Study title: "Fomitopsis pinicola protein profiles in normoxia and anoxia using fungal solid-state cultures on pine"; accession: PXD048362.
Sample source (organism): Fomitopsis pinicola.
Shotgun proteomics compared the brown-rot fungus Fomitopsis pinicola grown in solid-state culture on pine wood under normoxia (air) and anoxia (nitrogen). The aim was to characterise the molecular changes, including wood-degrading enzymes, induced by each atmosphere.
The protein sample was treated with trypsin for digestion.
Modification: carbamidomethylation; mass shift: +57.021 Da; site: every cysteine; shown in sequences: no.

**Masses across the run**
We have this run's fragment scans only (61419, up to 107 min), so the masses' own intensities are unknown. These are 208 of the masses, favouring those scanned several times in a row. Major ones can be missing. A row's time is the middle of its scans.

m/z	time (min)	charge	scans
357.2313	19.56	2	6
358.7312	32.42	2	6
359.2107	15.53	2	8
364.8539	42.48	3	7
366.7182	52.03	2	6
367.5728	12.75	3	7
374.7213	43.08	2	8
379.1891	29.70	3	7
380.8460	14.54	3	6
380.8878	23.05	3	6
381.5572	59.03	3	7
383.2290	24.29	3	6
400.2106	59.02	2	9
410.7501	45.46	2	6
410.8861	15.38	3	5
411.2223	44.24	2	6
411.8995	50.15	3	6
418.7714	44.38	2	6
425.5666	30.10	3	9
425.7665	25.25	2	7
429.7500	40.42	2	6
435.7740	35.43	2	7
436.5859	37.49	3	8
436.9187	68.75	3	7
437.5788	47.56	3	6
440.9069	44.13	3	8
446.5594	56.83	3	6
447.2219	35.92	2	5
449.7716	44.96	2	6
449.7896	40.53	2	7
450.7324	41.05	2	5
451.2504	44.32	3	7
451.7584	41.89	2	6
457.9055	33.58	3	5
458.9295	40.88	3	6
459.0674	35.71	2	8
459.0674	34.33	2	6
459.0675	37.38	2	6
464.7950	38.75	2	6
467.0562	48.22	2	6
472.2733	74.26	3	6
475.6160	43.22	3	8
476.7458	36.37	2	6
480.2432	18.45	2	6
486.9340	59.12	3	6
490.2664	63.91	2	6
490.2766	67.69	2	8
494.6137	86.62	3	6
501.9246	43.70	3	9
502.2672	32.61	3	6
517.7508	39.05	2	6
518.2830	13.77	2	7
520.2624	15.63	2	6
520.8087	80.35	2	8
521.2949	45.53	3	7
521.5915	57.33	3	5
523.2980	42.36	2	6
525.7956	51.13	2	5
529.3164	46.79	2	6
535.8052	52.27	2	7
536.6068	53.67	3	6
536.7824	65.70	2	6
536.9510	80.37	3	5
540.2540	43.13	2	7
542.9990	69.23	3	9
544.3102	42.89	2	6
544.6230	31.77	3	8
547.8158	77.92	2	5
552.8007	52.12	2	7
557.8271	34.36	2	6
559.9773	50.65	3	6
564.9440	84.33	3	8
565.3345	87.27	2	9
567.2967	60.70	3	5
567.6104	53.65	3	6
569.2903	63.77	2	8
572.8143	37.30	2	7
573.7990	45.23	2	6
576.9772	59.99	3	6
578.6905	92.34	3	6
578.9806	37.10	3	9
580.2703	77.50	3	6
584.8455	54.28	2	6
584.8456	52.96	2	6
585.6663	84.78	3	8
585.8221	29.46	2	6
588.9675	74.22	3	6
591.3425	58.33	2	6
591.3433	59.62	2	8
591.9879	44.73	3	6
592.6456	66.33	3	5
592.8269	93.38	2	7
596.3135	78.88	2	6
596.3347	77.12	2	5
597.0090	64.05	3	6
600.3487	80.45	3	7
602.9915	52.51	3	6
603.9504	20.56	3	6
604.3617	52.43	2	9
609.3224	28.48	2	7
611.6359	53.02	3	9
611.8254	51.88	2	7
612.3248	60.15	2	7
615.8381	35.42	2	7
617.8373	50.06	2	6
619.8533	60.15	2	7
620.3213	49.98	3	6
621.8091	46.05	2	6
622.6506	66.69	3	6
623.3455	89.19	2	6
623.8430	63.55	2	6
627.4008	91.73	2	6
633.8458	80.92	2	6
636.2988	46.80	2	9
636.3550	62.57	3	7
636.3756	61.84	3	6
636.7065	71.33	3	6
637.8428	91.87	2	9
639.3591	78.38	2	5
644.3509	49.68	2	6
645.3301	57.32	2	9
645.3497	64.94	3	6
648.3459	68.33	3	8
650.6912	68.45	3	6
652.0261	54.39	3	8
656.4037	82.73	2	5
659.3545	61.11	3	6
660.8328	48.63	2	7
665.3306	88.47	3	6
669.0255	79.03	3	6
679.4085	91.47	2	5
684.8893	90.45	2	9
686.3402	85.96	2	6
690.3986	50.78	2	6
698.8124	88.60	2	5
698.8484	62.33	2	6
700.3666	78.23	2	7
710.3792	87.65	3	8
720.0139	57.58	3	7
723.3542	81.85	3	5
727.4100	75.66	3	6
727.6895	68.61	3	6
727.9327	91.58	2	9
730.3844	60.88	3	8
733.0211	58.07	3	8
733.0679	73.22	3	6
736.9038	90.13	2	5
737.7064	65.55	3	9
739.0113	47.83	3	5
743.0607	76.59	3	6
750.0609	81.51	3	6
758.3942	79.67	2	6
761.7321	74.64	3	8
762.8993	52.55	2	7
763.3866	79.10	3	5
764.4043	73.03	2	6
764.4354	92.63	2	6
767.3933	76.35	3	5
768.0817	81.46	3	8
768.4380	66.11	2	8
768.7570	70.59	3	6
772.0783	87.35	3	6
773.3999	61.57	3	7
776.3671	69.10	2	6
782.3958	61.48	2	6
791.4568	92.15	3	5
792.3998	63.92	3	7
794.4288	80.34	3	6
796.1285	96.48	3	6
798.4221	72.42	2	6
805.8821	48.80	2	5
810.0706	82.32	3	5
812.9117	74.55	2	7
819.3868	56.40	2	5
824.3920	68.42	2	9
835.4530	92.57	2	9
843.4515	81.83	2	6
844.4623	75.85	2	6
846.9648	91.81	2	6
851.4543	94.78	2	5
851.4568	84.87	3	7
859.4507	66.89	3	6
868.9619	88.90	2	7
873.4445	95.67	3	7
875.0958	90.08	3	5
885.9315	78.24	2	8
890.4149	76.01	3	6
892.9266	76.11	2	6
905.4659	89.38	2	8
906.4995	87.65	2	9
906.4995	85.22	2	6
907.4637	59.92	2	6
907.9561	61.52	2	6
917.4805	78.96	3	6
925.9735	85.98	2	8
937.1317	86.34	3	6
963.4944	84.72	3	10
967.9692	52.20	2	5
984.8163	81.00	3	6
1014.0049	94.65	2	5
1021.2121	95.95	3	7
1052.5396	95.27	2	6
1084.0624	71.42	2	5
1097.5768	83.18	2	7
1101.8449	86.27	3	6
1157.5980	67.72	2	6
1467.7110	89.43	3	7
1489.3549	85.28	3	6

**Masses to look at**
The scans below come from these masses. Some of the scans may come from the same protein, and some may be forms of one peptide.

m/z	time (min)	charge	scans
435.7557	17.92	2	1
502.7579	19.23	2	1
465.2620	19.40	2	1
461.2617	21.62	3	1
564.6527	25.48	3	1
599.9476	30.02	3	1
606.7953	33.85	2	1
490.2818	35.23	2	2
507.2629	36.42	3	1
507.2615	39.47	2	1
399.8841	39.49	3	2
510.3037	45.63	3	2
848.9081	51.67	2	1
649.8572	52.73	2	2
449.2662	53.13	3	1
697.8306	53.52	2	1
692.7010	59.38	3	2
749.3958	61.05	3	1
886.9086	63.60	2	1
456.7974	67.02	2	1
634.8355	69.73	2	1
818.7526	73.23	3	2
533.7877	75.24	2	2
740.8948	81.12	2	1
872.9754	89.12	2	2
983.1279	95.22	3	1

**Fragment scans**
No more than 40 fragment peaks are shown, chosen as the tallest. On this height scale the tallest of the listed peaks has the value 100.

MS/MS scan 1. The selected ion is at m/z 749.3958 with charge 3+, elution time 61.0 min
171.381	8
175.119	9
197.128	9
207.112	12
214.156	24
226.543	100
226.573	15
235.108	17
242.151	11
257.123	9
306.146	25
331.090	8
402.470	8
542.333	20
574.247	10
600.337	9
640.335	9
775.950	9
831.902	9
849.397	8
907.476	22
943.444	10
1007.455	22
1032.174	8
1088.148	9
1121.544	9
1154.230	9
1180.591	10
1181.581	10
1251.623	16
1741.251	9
Annotation: y5 = 542.333, y9 = 907.476, y11 = 1180.591, y12 = 1251.623, b2 = 242.151, a2 = 214.156, int GGAA = 257.123
Interpretation: QLIDAVGGAAVACIGNGHPAVQK, probability 60%
From: HECT-type E3 ubiquitin transferase (FOMPIDRAFT_1035633, S8FNX7, Fomitopsis schrenkii), if the peptide is right

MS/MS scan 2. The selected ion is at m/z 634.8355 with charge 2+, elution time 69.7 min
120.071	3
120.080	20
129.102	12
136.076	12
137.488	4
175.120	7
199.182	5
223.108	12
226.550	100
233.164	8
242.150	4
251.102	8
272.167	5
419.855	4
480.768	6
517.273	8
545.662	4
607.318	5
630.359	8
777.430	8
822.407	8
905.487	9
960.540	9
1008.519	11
Annotation: y1 = 175.120, y2 = 272.167, y5 = 517.273, y6 = 630.359, y7 = 777.430, y8 = 905.487, b2 = 251.102, a2 = 223.108, imm(F) = 120.080, imm(Y) = 136.076
Interpretation: SYLQFITGSPR, probability 99%
From: HECT-type E3 ubiquitin transferase (FOMPIDRAFT_1035633, S8FNX7, Fomitopsis schrenkii)

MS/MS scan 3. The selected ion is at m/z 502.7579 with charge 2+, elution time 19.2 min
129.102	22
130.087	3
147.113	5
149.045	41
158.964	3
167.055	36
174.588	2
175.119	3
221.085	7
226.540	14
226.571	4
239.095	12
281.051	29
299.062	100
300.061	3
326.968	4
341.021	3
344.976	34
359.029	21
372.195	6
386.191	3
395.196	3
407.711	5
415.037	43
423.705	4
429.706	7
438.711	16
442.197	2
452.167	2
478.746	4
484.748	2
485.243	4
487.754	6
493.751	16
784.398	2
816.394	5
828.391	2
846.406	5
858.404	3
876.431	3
Annotation: -
Interpretation: no reliable match

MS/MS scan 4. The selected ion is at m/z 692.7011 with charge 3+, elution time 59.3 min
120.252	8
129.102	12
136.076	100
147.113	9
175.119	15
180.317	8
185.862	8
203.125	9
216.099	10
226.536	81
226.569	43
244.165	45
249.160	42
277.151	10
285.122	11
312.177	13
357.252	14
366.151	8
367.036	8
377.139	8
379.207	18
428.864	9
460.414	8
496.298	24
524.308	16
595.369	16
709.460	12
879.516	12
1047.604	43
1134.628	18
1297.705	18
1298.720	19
Annotation: y1 = 175.119, y2 = 312.177, y4 = 496.298, y5 = 595.369, y8 = 879.516, y10 = 1047.604, y10^2+ = 524.308, y11 = 1134.628, y12 = 1297.705, b2 = 277.151, a2 = 249.160, int NT = 216.099, imm(Y) = 136.076
Interpretation: LYNTSTVYSPAGNLVAIHR, probability 99%
From: CN hydrolase domain-containing protein (FOMPIDRAFT_1119459, S8FU94, Fomitopsis schrenkii)

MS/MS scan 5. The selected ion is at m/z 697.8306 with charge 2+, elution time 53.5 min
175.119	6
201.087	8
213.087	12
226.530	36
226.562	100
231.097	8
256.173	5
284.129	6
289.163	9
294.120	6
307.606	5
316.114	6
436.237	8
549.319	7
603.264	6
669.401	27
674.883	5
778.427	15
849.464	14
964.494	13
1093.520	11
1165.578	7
Annotation: y1 = 175.119, y3 = 289.163, y4 = 436.237, y5 = 549.319, y7 = 778.427, y8 = 849.464, y9 = 964.494, y10 = 1093.520, b2 = 231.097, b2-H2O = 213.087, b3-H2O = 284.129, int AED = 316.114
Interpretation: ETAEDATQIFGGR, probability 99%
From: Cytochrome b5 heme-binding domain-containing protein (FOMPIDRAFT_1028852, S8FPH1, Fomitopsis schrenkii)

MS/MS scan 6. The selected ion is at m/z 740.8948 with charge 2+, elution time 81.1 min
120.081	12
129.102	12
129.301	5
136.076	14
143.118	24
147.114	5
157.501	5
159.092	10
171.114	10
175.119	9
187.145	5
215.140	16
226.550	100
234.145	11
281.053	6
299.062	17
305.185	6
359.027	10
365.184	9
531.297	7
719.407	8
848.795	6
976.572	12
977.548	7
Annotation: y1 = 147.114, y2 = 234.145, y3 = 365.184, y7 = 719.407, b2 = 171.114, y1-H2O = 129.102, a2 = 143.118, imm(Y) = 136.076
Interpretation: GLGGGYGSIGAILMSK, probability 90%
From: HECT-type E3 ubiquitin transferase (FOMPIDRAFT_1035633, S8FNX7, Fomitopsis schrenkii)

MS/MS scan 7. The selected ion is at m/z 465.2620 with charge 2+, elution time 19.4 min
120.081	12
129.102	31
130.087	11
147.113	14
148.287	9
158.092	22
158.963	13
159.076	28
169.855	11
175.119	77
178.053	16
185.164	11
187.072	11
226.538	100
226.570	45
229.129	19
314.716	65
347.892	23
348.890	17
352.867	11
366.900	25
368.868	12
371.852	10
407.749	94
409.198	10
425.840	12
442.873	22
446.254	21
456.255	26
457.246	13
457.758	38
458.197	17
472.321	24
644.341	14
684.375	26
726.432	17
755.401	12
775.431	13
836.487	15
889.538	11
Annotation: y1 = 175.119, y4 = 472.321, y5^2+ = 314.716, y7^2+ = 407.749, b2 = 187.072, b4 = 458.197, b6 = 684.375, b7 = 755.401, y1-NH3 = 158.092, y2-NH3 = 229.129, y6-NH3 = 726.432, a2 = 159.076, p-H2O^2+ = 456.255
Interpretation: DADRLIAR, probability 98%
From: Copper transport protein (FOMPIDRAFT_1113205, S8EK42, Fomitopsis schrenkii)

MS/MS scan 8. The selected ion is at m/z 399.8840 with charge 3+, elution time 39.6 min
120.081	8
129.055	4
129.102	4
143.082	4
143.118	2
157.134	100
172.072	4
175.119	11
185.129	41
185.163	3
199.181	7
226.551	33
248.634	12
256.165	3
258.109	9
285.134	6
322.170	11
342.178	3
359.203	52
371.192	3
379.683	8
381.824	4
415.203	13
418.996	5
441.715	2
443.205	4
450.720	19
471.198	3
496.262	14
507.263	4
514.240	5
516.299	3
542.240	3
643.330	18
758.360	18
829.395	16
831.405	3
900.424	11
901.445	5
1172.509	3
Annotation: y1 = 175.119, y3 = 359.203, y4 = 496.262, y4^2+ = 248.634, y5 = 643.330, y5^2+ = 322.170, y6 = 758.360, y6^2+ = 379.683, y7 = 829.395, y7^2+ = 415.203, y8 = 900.424, y8^2+ = 450.720, y9^2+ = 507.263, b2 = 185.129, y3-NH3 = 342.178, y8-H2O^2+ = 441.715, a2 = 157.134, int AA = 143.082, int LAA = 256.165, int AAD = 258.109, int FH = 285.134, int LAAD = 371.192, int ADFH = 471.198, imm(F) = 120.081
Interpretation: ALLAADFHPSR, probability 99%
From: Peptide hydrolase (FOMPIDRAFT_1115220, S8FQM2, Fomitopsis schrenkii)

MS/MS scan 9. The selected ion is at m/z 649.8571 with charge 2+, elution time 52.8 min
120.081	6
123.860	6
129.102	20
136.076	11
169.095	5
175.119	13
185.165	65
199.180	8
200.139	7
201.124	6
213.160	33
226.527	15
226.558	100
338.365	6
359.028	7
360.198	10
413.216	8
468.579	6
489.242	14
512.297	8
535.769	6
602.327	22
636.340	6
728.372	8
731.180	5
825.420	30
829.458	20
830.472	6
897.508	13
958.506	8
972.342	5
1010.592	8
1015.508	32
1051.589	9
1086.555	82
Annotation: y1 = 175.119, y3 = 360.198, y4 = 489.242, y5 = 602.327, y7 = 829.458, y10 = 1086.555, b2 = 213.160, a2 = 185.165
Interpretation: VIAGENLLENAR, probability 99%
From: HECT-type E3 ubiquitin transferase (FOMPIDRAFT_1035633, S8FNX7, Fomitopsis schrenkii)

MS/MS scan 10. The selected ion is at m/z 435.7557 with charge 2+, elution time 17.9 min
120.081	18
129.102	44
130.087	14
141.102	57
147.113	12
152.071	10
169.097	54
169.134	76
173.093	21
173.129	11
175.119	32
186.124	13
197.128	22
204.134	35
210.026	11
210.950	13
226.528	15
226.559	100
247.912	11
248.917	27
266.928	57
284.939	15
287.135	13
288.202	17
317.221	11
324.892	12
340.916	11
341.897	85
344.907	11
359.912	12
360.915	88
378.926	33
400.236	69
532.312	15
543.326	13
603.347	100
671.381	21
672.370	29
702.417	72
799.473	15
Annotation: y1 = 147.113, y2 = 204.134, y3 = 317.221, y5 = 532.312, y6 = 603.347, y7 = 702.417, y8 = 799.473, y8^2+ = 400.236, b2 = 169.097, y1-H2O = 129.102, y1-NH3 = 130.087, y2-H2O = 186.124, a2 = 141.102, int ANT = 287.135
Interpretation: APVANTLGK, probability 99%
From: Cytochrome b5 heme-binding domain-containing protein (FOMPIDRAFT_1028852, S8FPH1, Fomitopsis schrenkii)

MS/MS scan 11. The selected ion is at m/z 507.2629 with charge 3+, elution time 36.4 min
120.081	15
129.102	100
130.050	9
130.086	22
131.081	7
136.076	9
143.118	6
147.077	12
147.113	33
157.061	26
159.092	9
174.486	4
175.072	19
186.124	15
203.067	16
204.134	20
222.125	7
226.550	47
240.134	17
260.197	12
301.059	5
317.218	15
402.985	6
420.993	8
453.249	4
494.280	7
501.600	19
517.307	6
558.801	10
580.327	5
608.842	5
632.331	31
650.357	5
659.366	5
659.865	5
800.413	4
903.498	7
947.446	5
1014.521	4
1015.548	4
Annotation: y1 = 147.113, y2 = 260.197, y7 = 903.498, y9^2+ = 580.327, y10^2+ = 608.842, y11^2+ = 659.366, b2 = 203.067, y1-H2O = 129.102, y1-NH3 = 130.086, y8-NH3 = 1014.521, y11-H2O^2+ = 650.357, a2 = 175.072, imm(W) = 159.092, y11^2+ M+1 = 659.865
Interpretation: SDTGKQSQEWLLK, probability 99%
From: Peptide hydrolase (FOMPIDRAFT_1115220, S8FQM2, Fomitopsis schrenkii)

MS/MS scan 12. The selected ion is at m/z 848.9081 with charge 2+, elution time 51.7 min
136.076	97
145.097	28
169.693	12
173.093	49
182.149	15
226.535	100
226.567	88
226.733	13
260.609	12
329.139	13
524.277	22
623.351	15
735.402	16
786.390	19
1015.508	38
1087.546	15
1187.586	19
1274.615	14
Annotation: y4 = 524.277, y5 = 623.351, y6 = 786.390, y9 = 1015.508, y11 = 1187.586, b2 = 173.093, b13 = 1274.615, a2 = 145.097, imm(Y) = 136.076
Interpretation: TAYSSTAGTAYVTFEK, probability 90%
From: Cytochrome b5 heme-binding domain-containing protein (FOMPIDRAFT_1028852, S8FPH1, Fomitopsis schrenkii)

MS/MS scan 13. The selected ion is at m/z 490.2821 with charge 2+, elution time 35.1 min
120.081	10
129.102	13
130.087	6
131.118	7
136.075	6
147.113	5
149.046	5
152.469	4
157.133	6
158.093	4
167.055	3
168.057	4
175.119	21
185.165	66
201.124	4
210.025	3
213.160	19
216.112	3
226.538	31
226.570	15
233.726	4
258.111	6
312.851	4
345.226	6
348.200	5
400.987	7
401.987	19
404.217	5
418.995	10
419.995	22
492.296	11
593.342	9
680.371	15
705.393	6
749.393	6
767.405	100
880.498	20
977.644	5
Annotation: y1 = 175.119, y3 = 345.226, y4 = 492.296, y5 = 593.342, y6 = 680.371, y7 = 767.405, y8 = 880.498, b2 = 213.160, y1-NH3 = 158.093, y7-H2O = 749.393, a2 = 185.165, int LS = 201.124, imm(F) = 120.081
Interpretation: VLSSTFVAR, probability 99%
From: NAD-binding protein (FOMPIDRAFT_73828, S8DN14, Fomitopsis schrenkii)

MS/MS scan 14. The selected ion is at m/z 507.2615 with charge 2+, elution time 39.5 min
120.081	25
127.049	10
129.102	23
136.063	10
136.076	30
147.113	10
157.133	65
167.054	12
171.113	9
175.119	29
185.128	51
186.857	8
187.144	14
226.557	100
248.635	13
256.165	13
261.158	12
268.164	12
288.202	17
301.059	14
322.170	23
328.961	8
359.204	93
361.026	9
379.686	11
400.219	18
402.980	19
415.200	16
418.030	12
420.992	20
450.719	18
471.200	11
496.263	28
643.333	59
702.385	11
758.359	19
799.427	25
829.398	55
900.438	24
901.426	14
Relative to scan 8, the neutral mass is about 184.12 Da lighter. Shared peaks include that scan's y5, y5^2+, y6, y6^2+, y7, y7^2+, y8 and y8^2+.
Annotation: y1 = 175.119, y3 = 359.204, y4 = 496.263, y4^2+ = 248.635, y5 = 643.333, y5^2+ = 322.170, y6 = 758.359, y6^2+ = 379.686, y7 = 829.398, y7^2+ = 415.200, y8 = 900.438, y8^2+ = 450.719, b2 = 185.128, b3 = 256.165, a2 = 157.133, int ADFH = 471.200, imm(F) = 120.081
Interpretation: LAADFHPSR, probability 99%
From: Peptide hydrolase (FOMPIDRAFT_1115220, S8FQM2, Fomitopsis schrenkii)

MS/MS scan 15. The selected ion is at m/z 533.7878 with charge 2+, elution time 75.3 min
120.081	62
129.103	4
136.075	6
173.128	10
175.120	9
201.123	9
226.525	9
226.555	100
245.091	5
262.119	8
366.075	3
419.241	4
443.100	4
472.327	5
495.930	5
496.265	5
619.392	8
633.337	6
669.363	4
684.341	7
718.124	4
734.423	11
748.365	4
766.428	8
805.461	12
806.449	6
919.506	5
Annotation: y1 = 175.120, y4 = 472.327, y5 = 619.392, y6 = 734.423, y7 = 805.461, y8 = 919.506, b2 = 262.119, b2-NH3 = 245.091, imm(F) = 120.081
Interpretation: FNADFLALR, probability 99%
From: NAD-binding protein (FOMPIDRAFT_99835, S8FX14, Fomitopsis schrenkii)

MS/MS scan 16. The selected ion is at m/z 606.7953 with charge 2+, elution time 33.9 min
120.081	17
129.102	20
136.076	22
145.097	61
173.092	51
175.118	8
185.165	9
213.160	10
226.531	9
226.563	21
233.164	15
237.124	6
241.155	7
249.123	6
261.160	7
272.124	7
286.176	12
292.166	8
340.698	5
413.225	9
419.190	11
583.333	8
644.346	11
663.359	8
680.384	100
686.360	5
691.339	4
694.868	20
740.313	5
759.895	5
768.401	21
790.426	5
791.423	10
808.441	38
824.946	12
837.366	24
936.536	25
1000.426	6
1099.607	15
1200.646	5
Annotation: y1 = 175.118, y5 = 740.313, y6 = 837.366, y6^2+ = 419.190, y7 = 1000.426, b2 = 213.160, a2 = 185.165, imm(Y) = 136.076
Interpretation: VLYPYQNCR, probability 90%
From: NAD-binding protein (FOMPIDRAFT_99835, S8FX14, Fomitopsis schrenkii)
Probable co-eluting peptide: TALFTSTYKQPGLHTR/3 at m/z 607.66, with b2 = 173.092, b3 = 286.176, y3 = 413.225, y5 = 583.333, y6 = 680.384, y7 = 808.441, y8 = 936.536, y10 = 1200.646

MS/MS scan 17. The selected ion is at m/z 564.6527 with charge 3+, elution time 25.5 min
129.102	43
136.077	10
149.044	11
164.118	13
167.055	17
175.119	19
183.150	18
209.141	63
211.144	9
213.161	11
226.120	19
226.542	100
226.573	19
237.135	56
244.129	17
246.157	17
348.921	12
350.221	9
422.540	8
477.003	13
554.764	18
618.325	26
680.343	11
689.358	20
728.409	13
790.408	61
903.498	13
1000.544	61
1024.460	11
Annotation: y1 = 175.119, y2 = 246.157, y6 = 618.325, y7 = 689.358, y8 = 790.408, y9 = 903.498, y10 = 1000.544, y14^2+ = 728.409, b2 = 237.135, b3 = 350.221, a2 = 209.141, int PI-CO = 183.150, int PI = 211.144, int VL = 213.161, int DK = 244.129
Interpretation: HVLVDKPITATAAEAR, probability 99%
From: NAD-binding protein (FOMPIDRAFT_99835, S8FX14, Fomitopsis schrenkii)

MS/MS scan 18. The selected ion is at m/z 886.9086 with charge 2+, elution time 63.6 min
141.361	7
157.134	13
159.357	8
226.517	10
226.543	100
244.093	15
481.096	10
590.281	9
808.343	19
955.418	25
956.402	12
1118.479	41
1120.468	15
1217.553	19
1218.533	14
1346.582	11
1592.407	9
Annotation: y5 = 590.281, y7 = 808.343, y8 = 955.418, y9 = 1118.479, y10 = 1217.553, a2 = 157.134
Interpretation: AIDQQVYFSMCSPAR, probability 90%
From: CN hydrolase domain-containing protein (FOMPIDRAFT_1119459, S8FU94, Fomitopsis schrenkii)

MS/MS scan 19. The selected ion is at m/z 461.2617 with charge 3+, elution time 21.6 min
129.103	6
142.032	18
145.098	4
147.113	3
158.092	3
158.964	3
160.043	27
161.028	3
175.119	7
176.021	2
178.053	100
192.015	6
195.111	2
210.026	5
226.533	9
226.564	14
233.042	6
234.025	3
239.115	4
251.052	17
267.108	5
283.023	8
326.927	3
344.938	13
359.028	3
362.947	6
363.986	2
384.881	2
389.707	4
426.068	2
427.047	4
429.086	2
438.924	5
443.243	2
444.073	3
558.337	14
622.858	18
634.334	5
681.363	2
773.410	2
Annotation: y1 = 175.119, y5 = 634.334, y9^2+ = 558.337, y10^2+ = 622.858, b2 = 267.108, y1-NH3 = 158.092, y6-NH3 = 773.410, a2 = 239.115
Interpretation: HEVLLRPQYAR, probability 90%
From: Cytochrome b5 heme-binding domain-containing protein (FOMPIDRAFT_1028852, S8FPH1, Fomitopsis schrenkii)

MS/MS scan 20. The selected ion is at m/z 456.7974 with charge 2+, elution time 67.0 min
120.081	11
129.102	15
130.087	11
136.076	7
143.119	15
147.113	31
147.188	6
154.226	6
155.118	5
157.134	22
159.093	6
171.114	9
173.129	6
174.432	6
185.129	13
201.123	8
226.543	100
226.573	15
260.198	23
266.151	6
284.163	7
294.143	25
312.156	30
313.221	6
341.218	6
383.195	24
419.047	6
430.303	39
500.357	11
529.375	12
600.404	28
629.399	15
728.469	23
Annotation: y1 = 147.113, y2 = 260.198, y4 = 430.303, y7 = 728.469, b2 = 185.129, y1-H2O = 129.102, y1-NH3 = 130.087, a2 = 157.134
Interpretation: LAGQIGLLK, probability 98%
From: Cytochrome b5 heme-binding domain-containing protein (FOMPIDRAFT_1028852, S8FPH1, Fomitopsis schrenkii)

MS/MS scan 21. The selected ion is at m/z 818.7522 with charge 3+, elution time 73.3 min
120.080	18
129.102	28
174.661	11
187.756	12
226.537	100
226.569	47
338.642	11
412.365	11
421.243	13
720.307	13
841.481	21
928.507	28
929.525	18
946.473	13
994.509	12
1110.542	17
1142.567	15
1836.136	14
Annotation: y8 = 841.481, y8^2+ = 421.243, y9 = 928.507, y21^2+ = 1142.567, b9 = 994.509, y1-H2O = 129.102, b21-NH3^2+ = 1110.542, imm(F) = 120.080
Interpretation: LGTLHAWQSFGDNVSPDIQAVAK, probability 60%
From: HECT-type E3 ubiquitin transferase (FOMPIDRAFT_1035633, S8FNX7, Fomitopsis schrenkii), if the peptide is right

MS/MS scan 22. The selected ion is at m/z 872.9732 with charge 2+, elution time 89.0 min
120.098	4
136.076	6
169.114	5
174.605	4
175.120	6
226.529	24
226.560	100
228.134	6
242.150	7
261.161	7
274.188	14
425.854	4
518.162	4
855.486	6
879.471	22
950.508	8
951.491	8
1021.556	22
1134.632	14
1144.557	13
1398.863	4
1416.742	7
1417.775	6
Annotation: y1 = 175.120, y2 = 274.188, y7 = 879.471, y8 = 950.508, y9 = 1021.556, y10 = 1134.632, b2 = 242.150
Interpretation: LQSPNALAAPFVFDVR, probability 99%
From: HECT-type E3 ubiquitin transferase (FOMPIDRAFT_1035633, S8FNX7, Fomitopsis schrenkii)

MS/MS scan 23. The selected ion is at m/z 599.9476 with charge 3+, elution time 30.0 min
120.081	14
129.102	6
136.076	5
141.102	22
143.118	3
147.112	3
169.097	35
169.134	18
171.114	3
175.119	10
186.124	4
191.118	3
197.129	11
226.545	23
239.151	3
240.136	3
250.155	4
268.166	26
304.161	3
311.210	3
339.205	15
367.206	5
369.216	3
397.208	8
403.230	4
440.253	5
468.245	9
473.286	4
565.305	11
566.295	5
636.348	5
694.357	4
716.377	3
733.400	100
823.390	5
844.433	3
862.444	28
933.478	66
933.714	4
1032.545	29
Annotation: y1 = 175.119, y2 = 304.161, y3 = 403.230, y4 = 566.295, y5 = 694.357, y6 = 823.390, imm(F) = 120.081, imm(Y) = 136.076
Interpretation: FQKPDETEEQYVER, probability 90%
From: HECT-type E3 ubiquitin transferase (FOMPIDRAFT_1035633, S8FNX7, Fomitopsis schrenkii)

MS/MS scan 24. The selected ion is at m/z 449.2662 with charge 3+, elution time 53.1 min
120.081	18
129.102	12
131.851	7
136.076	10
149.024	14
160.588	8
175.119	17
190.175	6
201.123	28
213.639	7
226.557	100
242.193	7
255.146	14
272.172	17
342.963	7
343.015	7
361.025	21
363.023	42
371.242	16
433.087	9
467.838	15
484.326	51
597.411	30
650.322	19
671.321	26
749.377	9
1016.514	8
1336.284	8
Annotation: y1 = 175.119, y2 = 272.172, y3 = 371.242, y4 = 484.326, y5 = 597.411, b6 = 650.322, b7 = 749.377, y2-NH3 = 255.146, imm(Y) = 136.076
Interpretation: SKDGYVVILVPR, probability 99%
From: Cytochrome b5 heme-binding domain-containing protein (FOMPIDRAFT_1028852, S8FPH1, Fomitopsis schrenkii)

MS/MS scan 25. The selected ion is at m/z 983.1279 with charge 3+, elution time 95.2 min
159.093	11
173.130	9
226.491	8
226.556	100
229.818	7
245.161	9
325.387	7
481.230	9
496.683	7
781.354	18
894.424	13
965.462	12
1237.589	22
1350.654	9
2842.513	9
Annotation: y7 = 894.424, y8 = 965.462, y12 = 1350.654, a2 = 173.130, imm(W) = 159.093
Interpretation: TVEFQWYSAEEGGLLGSQAIAQDYER, probability 60%
From: Peptide hydrolase (FOMPIDRAFT_1115220, S8FQM2, Fomitopsis schrenkii), if the peptide is right

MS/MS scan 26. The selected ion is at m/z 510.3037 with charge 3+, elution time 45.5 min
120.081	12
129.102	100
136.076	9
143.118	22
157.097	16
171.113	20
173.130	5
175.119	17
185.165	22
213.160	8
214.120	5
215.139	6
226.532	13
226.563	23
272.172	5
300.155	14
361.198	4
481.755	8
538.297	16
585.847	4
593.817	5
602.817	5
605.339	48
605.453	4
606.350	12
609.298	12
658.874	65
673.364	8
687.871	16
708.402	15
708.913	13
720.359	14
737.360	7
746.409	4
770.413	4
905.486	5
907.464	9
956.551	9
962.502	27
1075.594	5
Annotation: y1 = 175.119, y7 = 746.409, y9 = 956.551, y12^2+ = 658.874, y13^2+ = 708.402, b2 = 213.160, a2 = 185.165, int FGR = 361.198, imm(F) = 120.081
Interpretation: IVFGRPLSSQAVVR, probability 90%
From: Cytochrome b5 heme-binding domain-containing protein (FOMPIDRAFT_1028852, S8FPH1, Fomitopsis schrenkii)
Probable co-eluting peptide: GVGLELGGKDPAYVR/3 at m/z 510.95, with b2 = 157.097, b3 = 214.120, y5 = 605.339, y8 = 905.486, y9 = 962.502, y10 = 1075.594

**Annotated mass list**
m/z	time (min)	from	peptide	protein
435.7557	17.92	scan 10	APVANTLGK	Cytochrome b5 heme-binding domain-containing protein (S8FPH1)
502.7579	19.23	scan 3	unassigned	-
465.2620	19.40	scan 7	DADRLIAR	Copper transport protein (S8EK42)
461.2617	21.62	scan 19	HEVLLRPQYAR	Cytochrome b5 heme-binding domain-containing protein (S8FPH1)
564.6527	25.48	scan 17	HVLVDKPITATAAEAR	NAD-binding protein (S8FX14)
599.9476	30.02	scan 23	FQKPDETEEQYVER	HECT-type E3 ubiquitin transferase (S8FNX7)
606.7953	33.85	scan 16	VLYPYQNCR	NAD-binding protein (S8FX14)
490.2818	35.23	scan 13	VLSSTFVAR	NAD-binding protein (S8DN14)
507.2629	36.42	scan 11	SDTGKQSQEWLLK	Peptide hydrolase (S8FQM2)
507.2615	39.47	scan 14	LAADFHPSR	Peptide hydrolase (S8FQM2)
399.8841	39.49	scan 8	ALLAADFHPSR	Peptide hydrolase (S8FQM2)
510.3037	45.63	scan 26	IVFGRPLSSQAVVR	Cytochrome b5 heme-binding domain-containing protein (S8FPH1)
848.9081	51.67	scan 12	TAYSSTAGTAYVTFEK	Cytochrome b5 heme-binding domain-containing protein (S8FPH1)
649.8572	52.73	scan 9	VIAGENLLENAR	HECT-type E3 ubiquitin transferase (S8FNX7)
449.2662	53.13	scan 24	SKDGYVVILVPR	Cytochrome b5 heme-binding domain-containing protein (S8FPH1)
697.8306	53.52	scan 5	ETAEDATQIFGGR	Cytochrome b5 heme-binding domain-containing protein (S8FPH1)
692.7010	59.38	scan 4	LYNTSTVYSPAGNLVAIHR	CN hydrolase domain-containing protein (S8FU94)
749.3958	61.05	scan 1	QLIDAVGGAAVACIGNGHPAVQK (uncertain)	HECT-type E3 ubiquitin transferase (S8FNX7), if the peptide is right
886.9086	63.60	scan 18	AIDQQVYFSMCSPAR	CN hydrolase domain-containing protein (S8FU94)
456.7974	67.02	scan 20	LAGQIGLLK	Cytochrome b5 heme-binding domain-containing protein (S8FPH1)
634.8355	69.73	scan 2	SYLQFITGSPR	HECT-type E3 ubiquitin transferase (S8FNX7)
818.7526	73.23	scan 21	LGTLHAWQSFGDNVSPDIQAVAK (uncertain)	HECT-type E3 ubiquitin transferase (S8FNX7), if the peptide is right
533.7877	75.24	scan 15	FNADFLALR	NAD-binding protein (S8FX14)
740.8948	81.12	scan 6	GLGGGYGSIGAILMSK	HECT-type E3 ubiquitin transferase (S8FNX7)
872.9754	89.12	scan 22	LQSPNALAAPFVFDVR	HECT-type E3 ubiquitin transferase (S8FNX7)
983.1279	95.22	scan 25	TVEFQWYSAEEGGLLGSQAIAQDYER (uncertain)	Peptide hydrolase (S8FQM2), if the peptide is right

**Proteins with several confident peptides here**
- Scans 2, 6, 9, 22 and 23: 5 peptides of HECT-type E3 ubiquitin transferase (FOMPIDRAFT_1035633, S8FNX7, Fomitopsis schrenkii). These scans cover residues 190-203, 292-307, 342-353, 367-382 and 2273-2283 of its 2352 residues. Scans 1 and 21 may belong here too.
- Scans 4 and 18: 2 peptides of CN hydrolase domain-containing protein (FOMPIDRAFT_1119459, S8FU94, Fomitopsis schrenkii). These scans cover residues 123-141 and 226-240 of its 310 residues.
- Scans 5, 10, 12, 19, 20, 24 and 26: 7 peptides of Cytochrome b5 heme-binding domain-containing protein (FOMPIDRAFT_1028852, S8FPH1, Fomitopsis schrenkii). These scans cover residues 67-77, 299-310, 321-336, 339-347, 389-402, 438-446 and 455-467 of its 516 residues.
- Scans 8, 11 and 14: 3 peptides of Peptide hydrolase (FOMPIDRAFT_1115220, S8FQM2, Fomitopsis schrenkii). These scans cover residues 132-144 and 227-237 of its 391 residues. Scan 25 may belong here too.
- Scans 15, 16 and 17: 3 peptides of NAD-binding protein (FOMPIDRAFT_99835, S8FX14, Fomitopsis schrenkii). These scans cover residues 101-116 and 128-145 of its 354 residues.